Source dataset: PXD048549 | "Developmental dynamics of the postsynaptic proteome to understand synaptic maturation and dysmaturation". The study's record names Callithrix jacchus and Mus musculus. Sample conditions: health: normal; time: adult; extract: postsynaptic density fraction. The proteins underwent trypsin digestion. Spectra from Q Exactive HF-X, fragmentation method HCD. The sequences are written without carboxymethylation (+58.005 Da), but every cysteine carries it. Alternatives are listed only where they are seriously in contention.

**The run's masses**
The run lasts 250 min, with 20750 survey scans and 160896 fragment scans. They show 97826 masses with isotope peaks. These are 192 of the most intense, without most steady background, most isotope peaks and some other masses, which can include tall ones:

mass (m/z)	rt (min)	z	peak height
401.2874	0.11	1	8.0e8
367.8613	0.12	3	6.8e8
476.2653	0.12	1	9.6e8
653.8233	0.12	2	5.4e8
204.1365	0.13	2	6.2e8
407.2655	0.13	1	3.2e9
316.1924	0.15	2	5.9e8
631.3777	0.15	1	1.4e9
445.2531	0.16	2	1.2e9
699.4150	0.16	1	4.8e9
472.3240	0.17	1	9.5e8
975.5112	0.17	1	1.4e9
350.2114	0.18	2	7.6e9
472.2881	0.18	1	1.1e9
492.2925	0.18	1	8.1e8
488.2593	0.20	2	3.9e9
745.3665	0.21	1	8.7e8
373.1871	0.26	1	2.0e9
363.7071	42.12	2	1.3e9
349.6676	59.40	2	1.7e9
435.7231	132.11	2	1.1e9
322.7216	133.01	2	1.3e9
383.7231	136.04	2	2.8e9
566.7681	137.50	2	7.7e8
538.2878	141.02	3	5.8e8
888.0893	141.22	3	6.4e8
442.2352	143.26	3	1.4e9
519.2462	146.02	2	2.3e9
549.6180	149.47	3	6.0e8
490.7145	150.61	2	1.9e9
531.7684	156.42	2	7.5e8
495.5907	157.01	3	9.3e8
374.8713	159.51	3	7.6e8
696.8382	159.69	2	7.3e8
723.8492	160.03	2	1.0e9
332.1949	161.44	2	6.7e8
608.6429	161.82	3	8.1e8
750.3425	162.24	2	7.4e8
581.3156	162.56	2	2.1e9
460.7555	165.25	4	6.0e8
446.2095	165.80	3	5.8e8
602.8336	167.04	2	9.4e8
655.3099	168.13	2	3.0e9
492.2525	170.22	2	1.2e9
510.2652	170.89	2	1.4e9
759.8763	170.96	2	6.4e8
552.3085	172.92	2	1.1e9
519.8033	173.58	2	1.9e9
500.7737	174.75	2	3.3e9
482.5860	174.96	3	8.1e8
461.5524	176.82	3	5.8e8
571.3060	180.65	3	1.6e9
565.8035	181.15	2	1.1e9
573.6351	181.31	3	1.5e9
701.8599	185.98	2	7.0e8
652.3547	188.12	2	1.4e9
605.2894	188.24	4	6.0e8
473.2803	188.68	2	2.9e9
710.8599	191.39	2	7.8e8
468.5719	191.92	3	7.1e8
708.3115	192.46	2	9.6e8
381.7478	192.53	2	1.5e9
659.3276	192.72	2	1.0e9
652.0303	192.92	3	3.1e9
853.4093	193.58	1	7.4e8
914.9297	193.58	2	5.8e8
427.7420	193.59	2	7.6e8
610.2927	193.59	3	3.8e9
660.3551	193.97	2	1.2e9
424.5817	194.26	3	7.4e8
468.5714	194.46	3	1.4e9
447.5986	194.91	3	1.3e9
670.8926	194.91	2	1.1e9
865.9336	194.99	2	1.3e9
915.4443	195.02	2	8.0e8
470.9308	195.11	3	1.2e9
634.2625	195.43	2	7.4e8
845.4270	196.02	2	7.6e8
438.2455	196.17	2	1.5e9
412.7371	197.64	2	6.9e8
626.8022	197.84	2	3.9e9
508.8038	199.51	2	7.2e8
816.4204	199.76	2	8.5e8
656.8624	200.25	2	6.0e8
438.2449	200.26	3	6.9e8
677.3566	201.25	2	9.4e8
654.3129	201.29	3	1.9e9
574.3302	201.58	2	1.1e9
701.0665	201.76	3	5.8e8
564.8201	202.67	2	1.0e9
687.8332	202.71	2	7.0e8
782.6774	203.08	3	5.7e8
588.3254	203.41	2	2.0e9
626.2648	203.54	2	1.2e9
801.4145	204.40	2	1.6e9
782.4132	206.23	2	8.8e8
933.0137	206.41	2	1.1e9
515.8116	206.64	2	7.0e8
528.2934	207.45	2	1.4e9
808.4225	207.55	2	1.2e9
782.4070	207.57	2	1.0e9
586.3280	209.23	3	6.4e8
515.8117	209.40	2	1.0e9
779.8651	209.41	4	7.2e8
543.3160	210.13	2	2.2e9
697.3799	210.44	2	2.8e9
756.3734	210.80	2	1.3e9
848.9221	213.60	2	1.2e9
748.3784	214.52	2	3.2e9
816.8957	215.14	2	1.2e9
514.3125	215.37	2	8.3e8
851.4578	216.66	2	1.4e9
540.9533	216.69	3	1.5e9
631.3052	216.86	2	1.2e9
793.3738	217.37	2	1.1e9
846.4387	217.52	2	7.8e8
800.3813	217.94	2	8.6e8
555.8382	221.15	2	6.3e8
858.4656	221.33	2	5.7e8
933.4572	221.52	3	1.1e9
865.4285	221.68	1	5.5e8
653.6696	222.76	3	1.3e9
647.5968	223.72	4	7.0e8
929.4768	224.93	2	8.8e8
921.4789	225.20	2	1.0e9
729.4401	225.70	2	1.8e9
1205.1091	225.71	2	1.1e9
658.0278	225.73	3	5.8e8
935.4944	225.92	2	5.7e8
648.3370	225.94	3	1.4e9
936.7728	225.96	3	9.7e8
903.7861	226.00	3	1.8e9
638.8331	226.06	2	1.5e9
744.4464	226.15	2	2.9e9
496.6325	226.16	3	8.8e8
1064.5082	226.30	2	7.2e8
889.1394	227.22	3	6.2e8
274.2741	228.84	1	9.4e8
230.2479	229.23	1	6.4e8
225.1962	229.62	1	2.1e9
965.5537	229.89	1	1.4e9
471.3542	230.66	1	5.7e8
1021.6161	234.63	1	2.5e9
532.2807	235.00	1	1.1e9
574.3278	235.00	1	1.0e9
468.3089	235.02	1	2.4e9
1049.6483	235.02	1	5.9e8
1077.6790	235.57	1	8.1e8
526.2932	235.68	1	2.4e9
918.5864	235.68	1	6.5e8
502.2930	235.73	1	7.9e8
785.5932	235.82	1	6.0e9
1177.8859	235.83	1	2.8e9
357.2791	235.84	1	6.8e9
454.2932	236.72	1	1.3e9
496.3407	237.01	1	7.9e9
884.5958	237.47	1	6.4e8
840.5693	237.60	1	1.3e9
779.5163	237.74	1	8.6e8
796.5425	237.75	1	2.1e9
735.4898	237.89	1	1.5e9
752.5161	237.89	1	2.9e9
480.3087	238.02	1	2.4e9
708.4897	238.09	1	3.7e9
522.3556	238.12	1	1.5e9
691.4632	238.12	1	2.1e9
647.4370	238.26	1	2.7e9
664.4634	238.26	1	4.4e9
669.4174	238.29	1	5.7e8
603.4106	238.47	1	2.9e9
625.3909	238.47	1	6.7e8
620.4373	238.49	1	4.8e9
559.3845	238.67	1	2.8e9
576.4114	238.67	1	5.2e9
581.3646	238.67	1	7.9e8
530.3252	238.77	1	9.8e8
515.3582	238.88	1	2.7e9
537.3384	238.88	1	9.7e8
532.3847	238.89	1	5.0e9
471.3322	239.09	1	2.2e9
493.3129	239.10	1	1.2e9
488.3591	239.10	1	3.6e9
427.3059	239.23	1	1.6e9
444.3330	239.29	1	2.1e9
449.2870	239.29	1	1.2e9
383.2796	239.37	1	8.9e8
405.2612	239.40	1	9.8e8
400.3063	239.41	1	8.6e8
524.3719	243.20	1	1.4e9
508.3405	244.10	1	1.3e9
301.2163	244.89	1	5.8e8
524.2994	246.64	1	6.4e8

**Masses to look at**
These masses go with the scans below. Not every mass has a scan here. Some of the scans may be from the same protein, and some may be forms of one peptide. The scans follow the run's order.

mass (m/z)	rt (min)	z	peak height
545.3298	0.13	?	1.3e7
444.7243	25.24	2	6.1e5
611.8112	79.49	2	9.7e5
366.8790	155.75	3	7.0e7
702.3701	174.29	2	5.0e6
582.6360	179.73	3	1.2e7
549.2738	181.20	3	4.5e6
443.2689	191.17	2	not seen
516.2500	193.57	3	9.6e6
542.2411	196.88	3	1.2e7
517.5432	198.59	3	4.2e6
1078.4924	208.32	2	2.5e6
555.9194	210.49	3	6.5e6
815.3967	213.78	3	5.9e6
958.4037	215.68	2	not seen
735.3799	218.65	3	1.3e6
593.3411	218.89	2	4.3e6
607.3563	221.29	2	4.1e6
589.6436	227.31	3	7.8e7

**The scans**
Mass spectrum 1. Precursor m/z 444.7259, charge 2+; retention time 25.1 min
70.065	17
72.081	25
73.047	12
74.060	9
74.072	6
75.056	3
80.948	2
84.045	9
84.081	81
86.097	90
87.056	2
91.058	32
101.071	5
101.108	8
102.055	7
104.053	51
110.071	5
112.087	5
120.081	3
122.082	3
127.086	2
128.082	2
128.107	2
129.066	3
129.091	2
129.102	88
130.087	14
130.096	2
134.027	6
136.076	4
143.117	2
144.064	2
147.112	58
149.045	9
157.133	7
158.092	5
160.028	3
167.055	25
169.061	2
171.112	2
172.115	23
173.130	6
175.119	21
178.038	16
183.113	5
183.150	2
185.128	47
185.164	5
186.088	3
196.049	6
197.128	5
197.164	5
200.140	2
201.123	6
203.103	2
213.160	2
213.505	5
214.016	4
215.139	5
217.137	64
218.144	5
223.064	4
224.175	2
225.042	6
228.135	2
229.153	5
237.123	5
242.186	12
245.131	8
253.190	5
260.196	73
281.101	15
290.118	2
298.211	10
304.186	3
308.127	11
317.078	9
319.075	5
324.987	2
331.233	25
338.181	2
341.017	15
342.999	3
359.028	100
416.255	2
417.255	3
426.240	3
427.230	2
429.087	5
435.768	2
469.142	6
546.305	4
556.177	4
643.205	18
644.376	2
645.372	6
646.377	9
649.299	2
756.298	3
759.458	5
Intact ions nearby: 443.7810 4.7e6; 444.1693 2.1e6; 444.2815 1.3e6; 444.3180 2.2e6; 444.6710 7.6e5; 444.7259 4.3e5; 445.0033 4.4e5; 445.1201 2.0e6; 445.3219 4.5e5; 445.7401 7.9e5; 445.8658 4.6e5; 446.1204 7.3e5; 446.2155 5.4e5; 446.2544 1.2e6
Sequence: unassigned

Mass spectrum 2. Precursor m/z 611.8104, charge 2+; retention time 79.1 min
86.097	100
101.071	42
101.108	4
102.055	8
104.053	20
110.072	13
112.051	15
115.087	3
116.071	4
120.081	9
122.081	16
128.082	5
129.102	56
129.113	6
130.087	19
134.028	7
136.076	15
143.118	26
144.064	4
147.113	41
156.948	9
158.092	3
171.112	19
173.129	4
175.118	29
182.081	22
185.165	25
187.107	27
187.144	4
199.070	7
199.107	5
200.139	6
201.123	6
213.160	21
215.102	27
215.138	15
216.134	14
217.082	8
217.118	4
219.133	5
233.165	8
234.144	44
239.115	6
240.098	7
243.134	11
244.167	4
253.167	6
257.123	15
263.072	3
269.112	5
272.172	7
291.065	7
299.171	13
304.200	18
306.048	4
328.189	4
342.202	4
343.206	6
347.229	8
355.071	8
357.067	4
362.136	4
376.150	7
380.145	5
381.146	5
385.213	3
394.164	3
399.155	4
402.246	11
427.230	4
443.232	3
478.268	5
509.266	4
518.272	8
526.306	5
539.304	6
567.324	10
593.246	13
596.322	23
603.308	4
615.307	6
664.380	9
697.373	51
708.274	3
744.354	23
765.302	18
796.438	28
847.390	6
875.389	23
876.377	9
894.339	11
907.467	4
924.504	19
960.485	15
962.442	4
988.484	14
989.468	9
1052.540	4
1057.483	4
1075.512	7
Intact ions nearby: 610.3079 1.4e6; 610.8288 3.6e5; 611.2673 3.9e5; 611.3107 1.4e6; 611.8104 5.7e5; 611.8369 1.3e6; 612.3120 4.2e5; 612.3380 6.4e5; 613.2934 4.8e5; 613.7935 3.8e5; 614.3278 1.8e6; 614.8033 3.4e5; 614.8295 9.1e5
Sequence: no reliable match

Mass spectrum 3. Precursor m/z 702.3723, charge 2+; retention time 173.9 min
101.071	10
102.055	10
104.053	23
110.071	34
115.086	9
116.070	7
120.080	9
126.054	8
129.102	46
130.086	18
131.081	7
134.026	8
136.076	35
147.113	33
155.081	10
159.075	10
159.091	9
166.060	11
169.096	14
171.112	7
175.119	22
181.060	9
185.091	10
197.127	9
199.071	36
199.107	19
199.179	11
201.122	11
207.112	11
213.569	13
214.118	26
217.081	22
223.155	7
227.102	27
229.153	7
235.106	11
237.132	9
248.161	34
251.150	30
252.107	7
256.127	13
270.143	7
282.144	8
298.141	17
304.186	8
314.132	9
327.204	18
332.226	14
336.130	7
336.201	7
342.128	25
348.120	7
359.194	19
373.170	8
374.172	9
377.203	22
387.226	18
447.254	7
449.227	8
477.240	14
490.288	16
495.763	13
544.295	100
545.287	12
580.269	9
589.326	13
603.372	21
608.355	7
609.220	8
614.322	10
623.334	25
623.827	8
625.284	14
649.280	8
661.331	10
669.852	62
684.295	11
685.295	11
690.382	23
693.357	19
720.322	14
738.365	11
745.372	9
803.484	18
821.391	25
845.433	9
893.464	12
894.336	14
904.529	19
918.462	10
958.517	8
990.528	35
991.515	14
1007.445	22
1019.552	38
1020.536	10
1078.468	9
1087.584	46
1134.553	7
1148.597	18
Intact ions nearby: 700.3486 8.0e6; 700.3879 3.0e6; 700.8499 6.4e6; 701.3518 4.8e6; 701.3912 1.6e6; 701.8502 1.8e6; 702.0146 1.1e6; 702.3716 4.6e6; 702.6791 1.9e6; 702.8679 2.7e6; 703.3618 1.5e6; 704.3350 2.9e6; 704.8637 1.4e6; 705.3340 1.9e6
Sequence: TGPEDTTVLIETK (0.90)
Peaks accounted for: y1-H2O+ at 129.10, y9+ at 1019.55, y2+ at 248.16, y1+ at 147.11, internal PED at 342.13, y11++ at 623.33, y3+ at 377.20, y5+ at 603.37, precursor-H2O++ at 693.36, y3-H2O+ at 359.19, y8+ at 904.53, y10+ at 1148.60, y7+ at 803.48, y1-NH3+ at 130.09, y4+ at 490.29, b3+ at 256.13, b7-H2O+ at 684.30, b2+ at 159.08, y11-H2O++ at 614.32, Imm-E at 102.06, a2+ at 131.08

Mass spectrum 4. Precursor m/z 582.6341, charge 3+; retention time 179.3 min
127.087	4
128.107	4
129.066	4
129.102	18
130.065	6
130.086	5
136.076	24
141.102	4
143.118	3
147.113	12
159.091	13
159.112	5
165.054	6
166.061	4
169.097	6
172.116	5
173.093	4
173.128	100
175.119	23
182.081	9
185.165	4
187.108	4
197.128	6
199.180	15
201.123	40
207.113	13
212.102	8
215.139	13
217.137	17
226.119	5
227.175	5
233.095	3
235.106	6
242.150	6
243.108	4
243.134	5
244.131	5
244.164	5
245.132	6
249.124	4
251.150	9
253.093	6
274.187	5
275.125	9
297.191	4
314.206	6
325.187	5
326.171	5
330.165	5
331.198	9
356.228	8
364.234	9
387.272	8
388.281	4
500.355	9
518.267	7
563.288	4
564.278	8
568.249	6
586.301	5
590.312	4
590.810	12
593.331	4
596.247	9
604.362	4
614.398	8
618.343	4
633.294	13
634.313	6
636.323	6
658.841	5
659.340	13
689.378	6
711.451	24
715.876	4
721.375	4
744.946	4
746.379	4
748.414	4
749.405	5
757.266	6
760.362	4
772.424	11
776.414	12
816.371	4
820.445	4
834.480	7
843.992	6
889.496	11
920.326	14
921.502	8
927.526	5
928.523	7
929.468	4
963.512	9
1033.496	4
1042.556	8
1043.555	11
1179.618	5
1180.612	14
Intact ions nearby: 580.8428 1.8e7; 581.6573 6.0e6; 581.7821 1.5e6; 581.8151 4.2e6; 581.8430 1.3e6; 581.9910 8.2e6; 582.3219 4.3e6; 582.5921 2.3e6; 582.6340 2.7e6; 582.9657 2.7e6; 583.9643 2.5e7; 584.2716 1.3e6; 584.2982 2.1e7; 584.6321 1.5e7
Sequence: no peptide assigned

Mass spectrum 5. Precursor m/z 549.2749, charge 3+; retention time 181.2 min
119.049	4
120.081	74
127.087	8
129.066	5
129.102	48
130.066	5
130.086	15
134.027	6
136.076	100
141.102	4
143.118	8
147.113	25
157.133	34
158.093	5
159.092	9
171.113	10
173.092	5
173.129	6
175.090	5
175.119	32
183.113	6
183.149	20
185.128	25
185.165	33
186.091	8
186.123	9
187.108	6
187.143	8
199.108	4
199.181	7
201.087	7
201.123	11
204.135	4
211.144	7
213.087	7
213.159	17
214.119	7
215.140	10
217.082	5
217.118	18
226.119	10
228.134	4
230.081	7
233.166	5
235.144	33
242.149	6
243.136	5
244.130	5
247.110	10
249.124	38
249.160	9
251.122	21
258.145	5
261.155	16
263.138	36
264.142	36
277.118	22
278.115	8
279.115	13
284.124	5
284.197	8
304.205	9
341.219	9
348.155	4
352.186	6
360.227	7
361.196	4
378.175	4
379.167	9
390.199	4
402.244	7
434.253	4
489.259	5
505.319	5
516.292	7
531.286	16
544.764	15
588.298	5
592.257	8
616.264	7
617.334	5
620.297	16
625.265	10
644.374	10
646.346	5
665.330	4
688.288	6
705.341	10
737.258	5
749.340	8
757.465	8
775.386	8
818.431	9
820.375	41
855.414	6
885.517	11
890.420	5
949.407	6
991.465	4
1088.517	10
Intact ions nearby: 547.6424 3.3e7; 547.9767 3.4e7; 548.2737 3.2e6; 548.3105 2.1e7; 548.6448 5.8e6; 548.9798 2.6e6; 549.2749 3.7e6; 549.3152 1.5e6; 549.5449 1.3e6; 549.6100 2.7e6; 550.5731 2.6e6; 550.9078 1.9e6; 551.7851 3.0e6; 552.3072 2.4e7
Sequence: AIVICPTDEDLKDR (0.90)
Peaks accounted for: a2+ at 157.13, y1+ at 175.12, b2+ at 185.13, y9++ at 544.76, y9+ at 1088.52, y10++ at 625.27, b3+ at 284.20, y6+ at 775.39, y10-H2O++ at 616.26, y5+ at 646.35, y7+ at 890.42, y1-NH3+ at 158.09, y8+ at 991.47

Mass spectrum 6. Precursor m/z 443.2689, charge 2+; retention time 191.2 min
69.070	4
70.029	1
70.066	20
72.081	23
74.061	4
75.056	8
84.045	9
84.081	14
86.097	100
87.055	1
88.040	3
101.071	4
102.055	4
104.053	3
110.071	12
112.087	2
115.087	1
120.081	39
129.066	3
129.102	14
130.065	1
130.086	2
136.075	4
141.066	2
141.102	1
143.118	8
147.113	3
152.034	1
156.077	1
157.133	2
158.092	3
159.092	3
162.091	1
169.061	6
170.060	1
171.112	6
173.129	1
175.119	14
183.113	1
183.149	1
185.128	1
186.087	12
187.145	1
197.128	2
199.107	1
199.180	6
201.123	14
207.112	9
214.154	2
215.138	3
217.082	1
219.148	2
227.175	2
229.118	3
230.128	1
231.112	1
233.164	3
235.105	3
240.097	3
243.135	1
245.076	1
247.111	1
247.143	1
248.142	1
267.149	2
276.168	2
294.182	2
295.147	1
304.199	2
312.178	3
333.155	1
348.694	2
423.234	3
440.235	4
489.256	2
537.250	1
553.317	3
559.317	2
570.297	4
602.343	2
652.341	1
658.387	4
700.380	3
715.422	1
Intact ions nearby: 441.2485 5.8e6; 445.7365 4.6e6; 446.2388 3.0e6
Sequence: VALIQWR (0.90)
Peaks accounted for: Imm-L/I at 86.10, Imm-V at 72.08, y1+ at 175.12, Imm-Q-NH3 at 84.05, a2+ at 143.12, b2+ at 171.11, Imm-Q at 101.07, Imm-W at 159.09, y1-NH3+ at 158.09, y3+ at 489.26, y4+ at 602.34, Imm-R-NH3 at 112.09, y5+ at 715.42

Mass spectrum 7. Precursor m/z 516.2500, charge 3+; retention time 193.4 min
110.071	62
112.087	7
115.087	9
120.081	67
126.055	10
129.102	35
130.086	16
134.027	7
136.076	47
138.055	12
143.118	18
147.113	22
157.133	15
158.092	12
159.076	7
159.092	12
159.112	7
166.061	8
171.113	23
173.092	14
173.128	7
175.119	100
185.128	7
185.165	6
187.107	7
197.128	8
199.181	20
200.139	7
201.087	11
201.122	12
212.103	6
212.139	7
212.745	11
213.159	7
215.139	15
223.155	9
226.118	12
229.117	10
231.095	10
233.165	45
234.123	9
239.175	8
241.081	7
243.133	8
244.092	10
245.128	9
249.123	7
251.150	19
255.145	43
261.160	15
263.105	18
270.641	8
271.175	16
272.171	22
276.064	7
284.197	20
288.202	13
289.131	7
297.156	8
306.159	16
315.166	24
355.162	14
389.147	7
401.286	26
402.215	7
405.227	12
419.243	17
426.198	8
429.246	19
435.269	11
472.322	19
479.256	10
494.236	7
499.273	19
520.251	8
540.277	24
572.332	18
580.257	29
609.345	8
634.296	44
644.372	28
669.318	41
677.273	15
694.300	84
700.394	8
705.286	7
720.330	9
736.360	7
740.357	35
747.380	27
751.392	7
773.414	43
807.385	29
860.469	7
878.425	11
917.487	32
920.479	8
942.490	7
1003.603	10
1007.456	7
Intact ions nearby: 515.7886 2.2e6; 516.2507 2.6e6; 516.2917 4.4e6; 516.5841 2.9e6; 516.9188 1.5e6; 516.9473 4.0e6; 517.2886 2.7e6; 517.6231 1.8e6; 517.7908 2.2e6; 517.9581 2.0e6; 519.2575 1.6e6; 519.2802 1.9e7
Sequence: KADPQEAINCLMR (0.99)
Peaks accounted for: y1+ at 175.12, y5+ at 694.30, b6+ at 669.32, b7+ at 740.36, y6+ at 807.39, y4+ at 580.26, b3+ at 315.17, b5+ at 540.28, y3+ at 419.24, y2+ at 306.16, y5-NH3+ at 677.27, internal PQE at 355.16, y1-NH3+ at 158.09, y7+ at 878.43, internal PQEA at 426.20, b5++ at 270.64, b3-H2O+ at 297.16, internal INC at 389.15, Imm-R-NH3 at 112.09, y8+ at 1007.46, y3-NH3+ at 402.22, y2-NH3+ at 289.13, b2+ at 200.14
Probably co-isolated: LHDQLELQHFLR (3+), giving b2+ at 251.15, y2+ at 288.20, y3+ at 435.27, b4+ at 494.24, y4+ at 572.33, b6+ at 736.36

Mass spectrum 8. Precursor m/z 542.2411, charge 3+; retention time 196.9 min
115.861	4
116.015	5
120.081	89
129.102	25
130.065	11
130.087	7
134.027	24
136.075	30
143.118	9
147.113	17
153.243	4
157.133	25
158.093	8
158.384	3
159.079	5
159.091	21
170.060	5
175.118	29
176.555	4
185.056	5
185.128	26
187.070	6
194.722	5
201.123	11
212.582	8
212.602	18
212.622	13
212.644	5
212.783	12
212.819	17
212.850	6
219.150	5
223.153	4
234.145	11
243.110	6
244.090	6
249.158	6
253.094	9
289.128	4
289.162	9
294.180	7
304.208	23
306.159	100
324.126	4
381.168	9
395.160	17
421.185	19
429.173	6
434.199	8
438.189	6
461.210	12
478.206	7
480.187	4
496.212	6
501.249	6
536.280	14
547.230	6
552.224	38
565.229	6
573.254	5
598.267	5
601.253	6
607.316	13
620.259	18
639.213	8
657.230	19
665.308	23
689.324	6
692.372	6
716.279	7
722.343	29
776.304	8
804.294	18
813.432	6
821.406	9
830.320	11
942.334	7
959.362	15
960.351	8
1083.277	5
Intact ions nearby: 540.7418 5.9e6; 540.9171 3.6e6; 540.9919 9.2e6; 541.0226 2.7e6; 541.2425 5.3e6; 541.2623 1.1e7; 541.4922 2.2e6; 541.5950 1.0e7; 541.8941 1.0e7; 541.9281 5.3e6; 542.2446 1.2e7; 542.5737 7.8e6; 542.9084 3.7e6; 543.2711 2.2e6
Sequence: HDAATCFVDAGNAFK (0.99)
Peaks accounted for: Imm-F at 120.08, y7+ at 722.34, y1-H2O+ at 129.10, b6+ at 657.23, b7+ at 804.29, b4+ at 395.16, y1+ at 147.11, y5+ at 536.28, y6+ at 607.32, y8+ at 821.41, b2+ at 253.09, b6-H2O+ at 639.21, a7+ at 776.30, y1-NH3+ at 130.09, y2+ at 294.18, b5-H2O+ at 478.21, internal DAG at 244.09, internal AGN at 243.11, b5+ at 496.21, b3+ at 324.13

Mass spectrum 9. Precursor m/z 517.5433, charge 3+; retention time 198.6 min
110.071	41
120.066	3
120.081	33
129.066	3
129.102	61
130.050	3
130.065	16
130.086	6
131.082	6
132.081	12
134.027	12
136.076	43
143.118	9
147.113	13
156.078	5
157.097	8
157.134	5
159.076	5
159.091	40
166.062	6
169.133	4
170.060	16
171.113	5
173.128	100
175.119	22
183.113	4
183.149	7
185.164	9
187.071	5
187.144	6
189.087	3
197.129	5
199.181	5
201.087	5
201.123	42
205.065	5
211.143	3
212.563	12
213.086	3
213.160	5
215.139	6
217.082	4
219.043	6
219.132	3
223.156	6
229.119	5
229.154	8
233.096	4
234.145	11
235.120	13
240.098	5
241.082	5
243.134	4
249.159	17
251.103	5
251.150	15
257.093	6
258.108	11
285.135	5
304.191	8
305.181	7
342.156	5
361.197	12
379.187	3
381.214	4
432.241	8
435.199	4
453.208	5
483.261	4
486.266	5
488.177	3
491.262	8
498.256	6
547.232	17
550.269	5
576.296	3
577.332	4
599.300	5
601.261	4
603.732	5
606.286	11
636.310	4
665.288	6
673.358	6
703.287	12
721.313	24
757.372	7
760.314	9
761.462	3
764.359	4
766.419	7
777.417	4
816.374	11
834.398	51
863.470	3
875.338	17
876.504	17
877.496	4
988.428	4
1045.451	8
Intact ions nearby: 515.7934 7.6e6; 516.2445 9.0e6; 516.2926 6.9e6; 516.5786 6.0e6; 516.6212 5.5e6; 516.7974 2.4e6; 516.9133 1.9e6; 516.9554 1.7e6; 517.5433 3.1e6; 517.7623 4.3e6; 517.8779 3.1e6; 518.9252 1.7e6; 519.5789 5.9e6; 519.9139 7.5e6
Sequence: WSACGLDCTHWR (0.99)
Peaks accounted for: Imm-H at 110.07, Imm-W at 159.09, y1+ at 175.12, y6+ at 875.34, y2+ at 361.20, y5+ at 760.31, y8+ at 1045.45, y3+ at 498.26, y9++ at 603.73, y4+ at 599.30, y7+ at 988.43
Probably co-isolated: SLLDDWASK (2+), giving y1+ at 147.11, b2+ at 201.12, y2+ at 234.15, y3+ at 305.18, y4+ at 491.26, y5+ at 606.29, y6+ at 721.31, y7+ at 834.40

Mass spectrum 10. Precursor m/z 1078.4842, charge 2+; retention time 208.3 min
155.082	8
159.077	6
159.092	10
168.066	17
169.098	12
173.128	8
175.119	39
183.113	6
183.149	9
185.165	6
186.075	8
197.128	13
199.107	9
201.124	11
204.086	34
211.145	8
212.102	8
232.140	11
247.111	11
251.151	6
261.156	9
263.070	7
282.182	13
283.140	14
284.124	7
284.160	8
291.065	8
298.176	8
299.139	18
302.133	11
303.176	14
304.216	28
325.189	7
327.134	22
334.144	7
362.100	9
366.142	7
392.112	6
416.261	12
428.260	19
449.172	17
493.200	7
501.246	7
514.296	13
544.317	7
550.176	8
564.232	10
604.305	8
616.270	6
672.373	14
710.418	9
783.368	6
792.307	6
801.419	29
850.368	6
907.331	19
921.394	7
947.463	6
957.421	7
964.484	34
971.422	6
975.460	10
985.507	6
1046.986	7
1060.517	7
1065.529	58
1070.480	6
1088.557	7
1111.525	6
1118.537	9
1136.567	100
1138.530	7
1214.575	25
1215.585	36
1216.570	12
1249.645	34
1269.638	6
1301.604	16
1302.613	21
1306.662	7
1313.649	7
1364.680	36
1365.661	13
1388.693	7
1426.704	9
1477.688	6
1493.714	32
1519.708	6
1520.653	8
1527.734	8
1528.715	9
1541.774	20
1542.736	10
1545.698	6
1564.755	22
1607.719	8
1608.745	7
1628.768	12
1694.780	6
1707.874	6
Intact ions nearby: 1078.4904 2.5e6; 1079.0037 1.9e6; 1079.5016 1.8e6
Sequence: LSTCEAEDIATYEQQLQR (0.90)
Peaks accounted for: y9+ at 1136.57, y8+ at 1065.53, y1+ at 175.12, y11+ at 1364.68, y7+ at 964.48, y10+ at 1249.65, y12+ at 1493.71, y6+ at 801.42, y13+ at 1564.76, b8+ at 907.33, y5+ at 672.37, y2+ at 303.18, y3+ at 416.26, b2+ at 201.12, internal CEA at 362.10, a2+ at 173.13, b3-H2O+ at 284.16, y4+ at 544.32, b2-H2O+ at 183.11, y7-NH3+ at 947.46, internal TCE at 392.11, b7+ at 792.31

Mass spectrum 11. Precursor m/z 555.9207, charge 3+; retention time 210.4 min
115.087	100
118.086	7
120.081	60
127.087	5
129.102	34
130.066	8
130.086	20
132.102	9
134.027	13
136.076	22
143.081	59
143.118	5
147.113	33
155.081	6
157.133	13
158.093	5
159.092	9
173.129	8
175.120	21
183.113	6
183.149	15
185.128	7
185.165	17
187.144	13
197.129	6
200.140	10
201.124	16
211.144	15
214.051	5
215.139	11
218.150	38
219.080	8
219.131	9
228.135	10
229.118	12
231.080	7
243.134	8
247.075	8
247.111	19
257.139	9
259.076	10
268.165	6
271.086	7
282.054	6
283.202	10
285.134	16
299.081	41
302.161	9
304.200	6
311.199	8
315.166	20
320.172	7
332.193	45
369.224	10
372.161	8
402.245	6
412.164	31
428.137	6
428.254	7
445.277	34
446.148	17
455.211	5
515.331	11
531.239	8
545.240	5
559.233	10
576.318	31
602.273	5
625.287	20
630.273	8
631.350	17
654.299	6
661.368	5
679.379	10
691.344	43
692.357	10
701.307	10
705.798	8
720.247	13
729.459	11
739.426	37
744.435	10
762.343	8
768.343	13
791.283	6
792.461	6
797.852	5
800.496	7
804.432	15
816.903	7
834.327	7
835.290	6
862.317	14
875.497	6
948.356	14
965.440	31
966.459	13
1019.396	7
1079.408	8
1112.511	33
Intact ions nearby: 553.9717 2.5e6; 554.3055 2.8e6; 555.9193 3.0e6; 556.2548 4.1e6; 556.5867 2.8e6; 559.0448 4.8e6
Sequence: AALCHFCIDMLNAK (0.99)
Peaks accounted for: a2+ at 115.09, Imm-F at 120.08, b2+ at 143.08, y3+ at 332.19, y6+ at 691.34, internal CH at 299.08, y2+ at 218.15, y4+ at 445.28, y1-H2O+ at 129.10, y9+ at 1112.51, y1+ at 147.11, y5+ at 576.32, y8+ at 965.44, internal LCH at 412.16, y3-NH3+ at 315.17, y10++ at 625.29, y1-NH3+ at 130.09, internal CHF at 446.15, internal HF at 285.13, y2-NH3+ at 201.12, y7+ at 804.43, b7+ at 862.32, internal AL-CO at 157.13, internal ID at 229.12, b6+ at 701.31, y2-H2O+ at 200.14, internal LCHF at 559.23, internal LN at 228.14, internal HF-CO at 257.14, y11++ at 705.80, internal DM-CO at 219.08, y12++ at 762.34, internal DM at 247.08, a7+ at 834.33, y4-NH3+ at 428.25, internal CH-CO at 271.09, internal AL at 185.13, y13++ at 797.85

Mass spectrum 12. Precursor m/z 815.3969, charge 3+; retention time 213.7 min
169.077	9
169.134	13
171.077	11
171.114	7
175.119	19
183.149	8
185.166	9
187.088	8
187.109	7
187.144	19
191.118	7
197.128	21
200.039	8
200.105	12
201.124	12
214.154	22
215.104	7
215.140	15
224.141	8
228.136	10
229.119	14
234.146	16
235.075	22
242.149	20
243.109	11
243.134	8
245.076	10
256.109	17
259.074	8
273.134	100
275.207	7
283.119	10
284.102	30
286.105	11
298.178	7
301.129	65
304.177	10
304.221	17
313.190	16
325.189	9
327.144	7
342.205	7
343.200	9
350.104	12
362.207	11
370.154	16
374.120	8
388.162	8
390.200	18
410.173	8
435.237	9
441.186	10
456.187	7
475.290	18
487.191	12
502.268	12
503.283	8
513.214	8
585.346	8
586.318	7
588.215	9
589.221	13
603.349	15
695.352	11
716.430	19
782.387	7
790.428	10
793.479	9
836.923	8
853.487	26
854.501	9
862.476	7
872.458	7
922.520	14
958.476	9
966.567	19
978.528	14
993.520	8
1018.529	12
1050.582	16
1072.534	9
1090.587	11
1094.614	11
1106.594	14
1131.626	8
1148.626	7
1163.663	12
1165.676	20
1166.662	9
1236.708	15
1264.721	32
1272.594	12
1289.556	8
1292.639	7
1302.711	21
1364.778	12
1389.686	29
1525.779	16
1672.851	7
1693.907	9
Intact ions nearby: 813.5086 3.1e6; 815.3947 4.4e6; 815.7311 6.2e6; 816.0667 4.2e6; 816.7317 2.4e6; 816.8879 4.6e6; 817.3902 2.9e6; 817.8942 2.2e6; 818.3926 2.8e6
Sequence: NWSAAGNAFCQAAQLHLQLQSK (0.99)
Peaks accounted for: a2+ at 273.13, b2+ at 301.13, b2-NH3+ at 284.10, y7+ at 853.49, y10+ at 1165.68, y8+ at 966.57, y6+ at 716.43, y4+ at 475.29, b3-H2O+ at 370.15, y2+ at 234.15, internal AQL at 313.19, y13+ at 1525.78, y5+ at 603.35, y11+ at 1236.71, internal AAG at 200.11, y12+ at 1364.78, internal AGN at 243.11, y9+ at 1094.61, y3+ at 362.21, b4-H2O+ at 441.19, b2-H2O+ at 283.12, y20++ at 1072.53, b3+ at 388.16, y5-H2O+ at 585.35, b5-NH3+ at 513.21, y14++ at 836.92, y15++ at 872.46, y5-NH3+ at 586.32, y14+ at 1672.85, y10-NH3+ at 1148.63

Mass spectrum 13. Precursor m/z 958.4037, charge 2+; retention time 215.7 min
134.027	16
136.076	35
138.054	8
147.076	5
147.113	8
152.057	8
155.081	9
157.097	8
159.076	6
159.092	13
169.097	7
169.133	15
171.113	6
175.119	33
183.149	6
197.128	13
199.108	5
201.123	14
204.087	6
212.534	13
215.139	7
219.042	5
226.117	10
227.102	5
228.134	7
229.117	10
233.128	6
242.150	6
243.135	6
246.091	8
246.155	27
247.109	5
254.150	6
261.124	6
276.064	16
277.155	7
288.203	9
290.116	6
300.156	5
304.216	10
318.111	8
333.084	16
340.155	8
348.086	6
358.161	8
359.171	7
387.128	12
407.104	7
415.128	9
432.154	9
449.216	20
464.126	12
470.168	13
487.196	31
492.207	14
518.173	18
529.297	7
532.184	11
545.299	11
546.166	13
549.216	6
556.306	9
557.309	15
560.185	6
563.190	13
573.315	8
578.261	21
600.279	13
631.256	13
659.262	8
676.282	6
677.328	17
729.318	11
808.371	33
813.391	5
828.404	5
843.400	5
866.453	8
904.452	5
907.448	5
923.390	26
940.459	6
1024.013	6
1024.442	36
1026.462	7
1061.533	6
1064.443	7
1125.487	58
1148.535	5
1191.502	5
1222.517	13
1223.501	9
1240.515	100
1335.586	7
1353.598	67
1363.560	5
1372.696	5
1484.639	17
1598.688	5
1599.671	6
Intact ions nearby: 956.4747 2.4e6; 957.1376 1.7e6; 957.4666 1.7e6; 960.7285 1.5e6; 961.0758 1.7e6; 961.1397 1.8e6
Sequence: VGCNMLDTTDMVECLR (0.99)
Peaks accounted for: y10+ at 1240.52, y11+ at 1353.60, y9+ at 1125.49, y8+ at 1024.44, y6+ at 808.37, y1+ at 175.12, y7+ at 923.39, y4+ at 578.26, y3+ at 449.22, y12+ at 1484.64, y5+ at 677.33, internal CN at 276.06, internal GCN at 333.08, internal LD-CO at 201.12, b5+ at 563.19, b5-NH3+ at 546.17, internal GCNM at 464.13, internal LD at 229.12, b4-NH3+ at 415.13, b4+ at 432.15, y2+ at 288.20, y10-NH3+ at 1223.50, internal NM at 246.09, b3+ at 318.11, b2+ at 157.10, internal NML at 359.17, y11-H2O+ at 1335.59, internal CNM at 407.10, b6+ at 676.28, a3+ at 290.12, internal GC at 219.04, y13+ at 1598.69

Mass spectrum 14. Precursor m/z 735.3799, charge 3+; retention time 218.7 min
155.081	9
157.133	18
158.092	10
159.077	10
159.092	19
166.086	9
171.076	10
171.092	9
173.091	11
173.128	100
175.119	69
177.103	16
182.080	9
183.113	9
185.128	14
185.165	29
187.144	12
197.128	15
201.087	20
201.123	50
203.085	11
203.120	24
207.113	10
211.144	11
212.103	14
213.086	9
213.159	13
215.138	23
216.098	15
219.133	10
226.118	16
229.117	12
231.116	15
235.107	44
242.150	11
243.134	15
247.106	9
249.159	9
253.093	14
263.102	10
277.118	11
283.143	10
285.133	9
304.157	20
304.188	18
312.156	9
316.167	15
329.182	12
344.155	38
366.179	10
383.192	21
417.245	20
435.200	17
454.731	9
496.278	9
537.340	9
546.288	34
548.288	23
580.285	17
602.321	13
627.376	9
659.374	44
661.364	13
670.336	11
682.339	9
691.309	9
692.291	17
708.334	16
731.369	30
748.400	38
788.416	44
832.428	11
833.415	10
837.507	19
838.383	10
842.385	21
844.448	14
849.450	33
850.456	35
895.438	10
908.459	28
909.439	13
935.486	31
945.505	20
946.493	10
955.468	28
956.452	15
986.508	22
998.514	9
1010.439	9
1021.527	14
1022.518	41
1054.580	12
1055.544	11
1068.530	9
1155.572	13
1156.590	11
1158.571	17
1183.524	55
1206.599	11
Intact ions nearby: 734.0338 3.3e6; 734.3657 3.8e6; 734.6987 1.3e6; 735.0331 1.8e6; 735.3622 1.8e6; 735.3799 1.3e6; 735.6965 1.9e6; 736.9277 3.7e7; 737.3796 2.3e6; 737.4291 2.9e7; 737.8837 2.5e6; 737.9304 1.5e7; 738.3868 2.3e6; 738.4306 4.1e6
Sequence: not identified

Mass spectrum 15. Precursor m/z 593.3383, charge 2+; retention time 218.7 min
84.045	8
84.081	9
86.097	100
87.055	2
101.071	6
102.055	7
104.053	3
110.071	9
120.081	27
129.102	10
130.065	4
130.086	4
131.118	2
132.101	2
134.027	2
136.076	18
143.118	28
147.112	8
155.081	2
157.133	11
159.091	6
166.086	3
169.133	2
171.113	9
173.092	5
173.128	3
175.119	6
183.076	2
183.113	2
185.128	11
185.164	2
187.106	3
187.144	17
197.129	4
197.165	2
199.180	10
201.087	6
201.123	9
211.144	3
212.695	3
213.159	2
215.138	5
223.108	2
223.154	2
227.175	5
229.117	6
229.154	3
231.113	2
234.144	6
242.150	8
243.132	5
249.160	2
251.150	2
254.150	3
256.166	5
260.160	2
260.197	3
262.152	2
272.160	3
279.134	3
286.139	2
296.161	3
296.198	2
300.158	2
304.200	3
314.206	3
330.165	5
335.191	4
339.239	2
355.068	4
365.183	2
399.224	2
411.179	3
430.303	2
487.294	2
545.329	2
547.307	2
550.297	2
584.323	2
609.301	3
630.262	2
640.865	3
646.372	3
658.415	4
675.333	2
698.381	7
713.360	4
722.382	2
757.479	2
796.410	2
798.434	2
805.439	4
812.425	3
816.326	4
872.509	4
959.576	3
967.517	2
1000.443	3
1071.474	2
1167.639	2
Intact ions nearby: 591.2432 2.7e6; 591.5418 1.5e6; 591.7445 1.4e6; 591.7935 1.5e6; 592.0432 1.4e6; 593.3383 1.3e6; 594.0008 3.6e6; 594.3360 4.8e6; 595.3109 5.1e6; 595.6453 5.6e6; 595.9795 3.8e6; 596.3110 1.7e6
Sequence: EALDVLDAVLK (0.99)
Peaks accounted for: Imm-L/I at 86.10, y1-H2O+ at 129.10, Imm-K-NH3 at 84.08, Imm-E-H2O at 84.05, y1+ at 147.11, a1+ at 102.06, b2+ at 201.09, a2+ at 173.09, y6+ at 658.42, y1-NH3+ at 130.09, y8+ at 872.51, y2+ at 260.20, b3-H2O+ at 296.16, b2-H2O+ at 183.08, y5+ at 545.33, y7+ at 757.48, internal DAV at 286.14, internal ALDV at 399.22, y4+ at 430.30, internal ALD at 300.16

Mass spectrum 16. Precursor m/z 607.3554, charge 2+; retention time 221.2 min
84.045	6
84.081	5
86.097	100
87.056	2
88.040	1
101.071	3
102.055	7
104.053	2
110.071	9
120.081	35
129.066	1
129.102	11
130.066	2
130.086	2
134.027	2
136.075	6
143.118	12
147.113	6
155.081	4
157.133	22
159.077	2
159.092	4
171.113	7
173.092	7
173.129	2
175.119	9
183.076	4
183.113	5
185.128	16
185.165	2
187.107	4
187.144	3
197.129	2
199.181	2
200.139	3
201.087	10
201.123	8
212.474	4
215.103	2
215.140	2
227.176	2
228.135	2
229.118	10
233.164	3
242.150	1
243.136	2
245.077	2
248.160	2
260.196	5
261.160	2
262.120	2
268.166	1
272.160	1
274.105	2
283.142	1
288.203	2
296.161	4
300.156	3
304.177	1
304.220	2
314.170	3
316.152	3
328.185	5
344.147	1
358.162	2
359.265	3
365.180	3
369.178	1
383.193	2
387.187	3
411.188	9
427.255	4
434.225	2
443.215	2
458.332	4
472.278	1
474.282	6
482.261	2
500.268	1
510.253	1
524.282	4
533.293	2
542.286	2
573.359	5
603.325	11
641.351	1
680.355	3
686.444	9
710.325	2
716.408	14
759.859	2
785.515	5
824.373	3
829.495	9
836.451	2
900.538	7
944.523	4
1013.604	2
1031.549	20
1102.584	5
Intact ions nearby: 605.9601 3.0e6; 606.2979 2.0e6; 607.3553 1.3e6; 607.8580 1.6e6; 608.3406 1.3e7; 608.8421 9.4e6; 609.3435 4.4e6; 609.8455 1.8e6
Sequence: EALDVLDVVLK (0.99)
Peaks accounted for: Imm-L/I at 86.10, y1-H2O+ at 129.10, b2+ at 201.09, b4-H2O+ at 411.19, y6+ at 686.44, a2+ at 173.09, a1+ at 102.06, y8+ at 900.54, Imm-E-H2O at 84.05, y1+ at 147.11, y7+ at 785.52, Imm-K-NH3 at 84.08, y2+ at 260.20, y5+ at 573.36, internal LDV at 328.19, b3-H2O+ at 296.16, b2-H2O+ at 183.08, y4+ at 458.33, internal VLDV at 427.26, y3+ at 359.27, b3+ at 314.17, internal ALD at 300.16, y1-NH3+ at 130.09, internal DVLD at 443.22, b6+ at 641.35, b5-H2O+ at 510.25, Imm-D at 88.04
Probably co-isolated: LASDLLEWIR (2+), giving y1+ at 175.12, b2+ at 185.13, b3+ at 272.16, y2+ at 288.20, b4+ at 387.19, y3+ at 474.28, b5+ at 500.27, y4+ at 603.33, y5+ at 716.41, y6+ at 829.50, y7+ at 944.52, y8+ at 1031.55, y9+ at 1102.58

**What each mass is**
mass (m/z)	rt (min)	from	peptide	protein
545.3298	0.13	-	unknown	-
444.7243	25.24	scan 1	unknown	-
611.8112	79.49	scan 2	unknown	-
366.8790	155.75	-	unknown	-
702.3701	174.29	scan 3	TGPEDTTVLIETK	NLGN4X
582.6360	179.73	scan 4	unknown	-
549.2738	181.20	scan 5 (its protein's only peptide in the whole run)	AIVICPTDEDLKDR	Hnrnpul1 (rests on one peptide)
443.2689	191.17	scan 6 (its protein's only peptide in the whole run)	VALIQWR	Wnk2 (rests on one peptide)
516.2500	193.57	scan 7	KADPQEAINCLMR	NAPA
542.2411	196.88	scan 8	HDAATCFVDAGNAFK	NAPA
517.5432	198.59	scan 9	WSACGLDCTHWR	Unc5a
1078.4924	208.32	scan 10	LSTCEAEDIATYEQQLQR	MRPS27
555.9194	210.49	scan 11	AALCHFCIDMLNAK	NAPA
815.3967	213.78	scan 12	NWSAAGNAFCQAAQLHLQLQSK	NAPA
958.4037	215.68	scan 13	VGCNMLDTTDMVECLR	NLGN4X
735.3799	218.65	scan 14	unknown	-
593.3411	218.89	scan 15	EALDVLDAVLK	MRPS27
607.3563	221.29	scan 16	EALDVLDVVLK	a variant or close relative of MRPS27
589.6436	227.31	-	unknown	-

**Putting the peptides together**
- Scans 3 and 13: 2 peptides of Neuroligin 4 X-linked (NLGN4X, A0A8I3W6V6). These scans cover residues 324-339 and 676-688 of its 836 residues.
- Scans 7, 8, 11 and 12: 4 peptides of NSF attachment protein alpha (NAPA, A0A5F4W8H1). These scans cover residues 77-126 and 229-242 of its 315 residues.
- Scans 10, 15 and 16: 3 peptides of Small ribosomal subunit protein mS27 (MRPS27, A0A5F4W7Z9) or of its close relatives.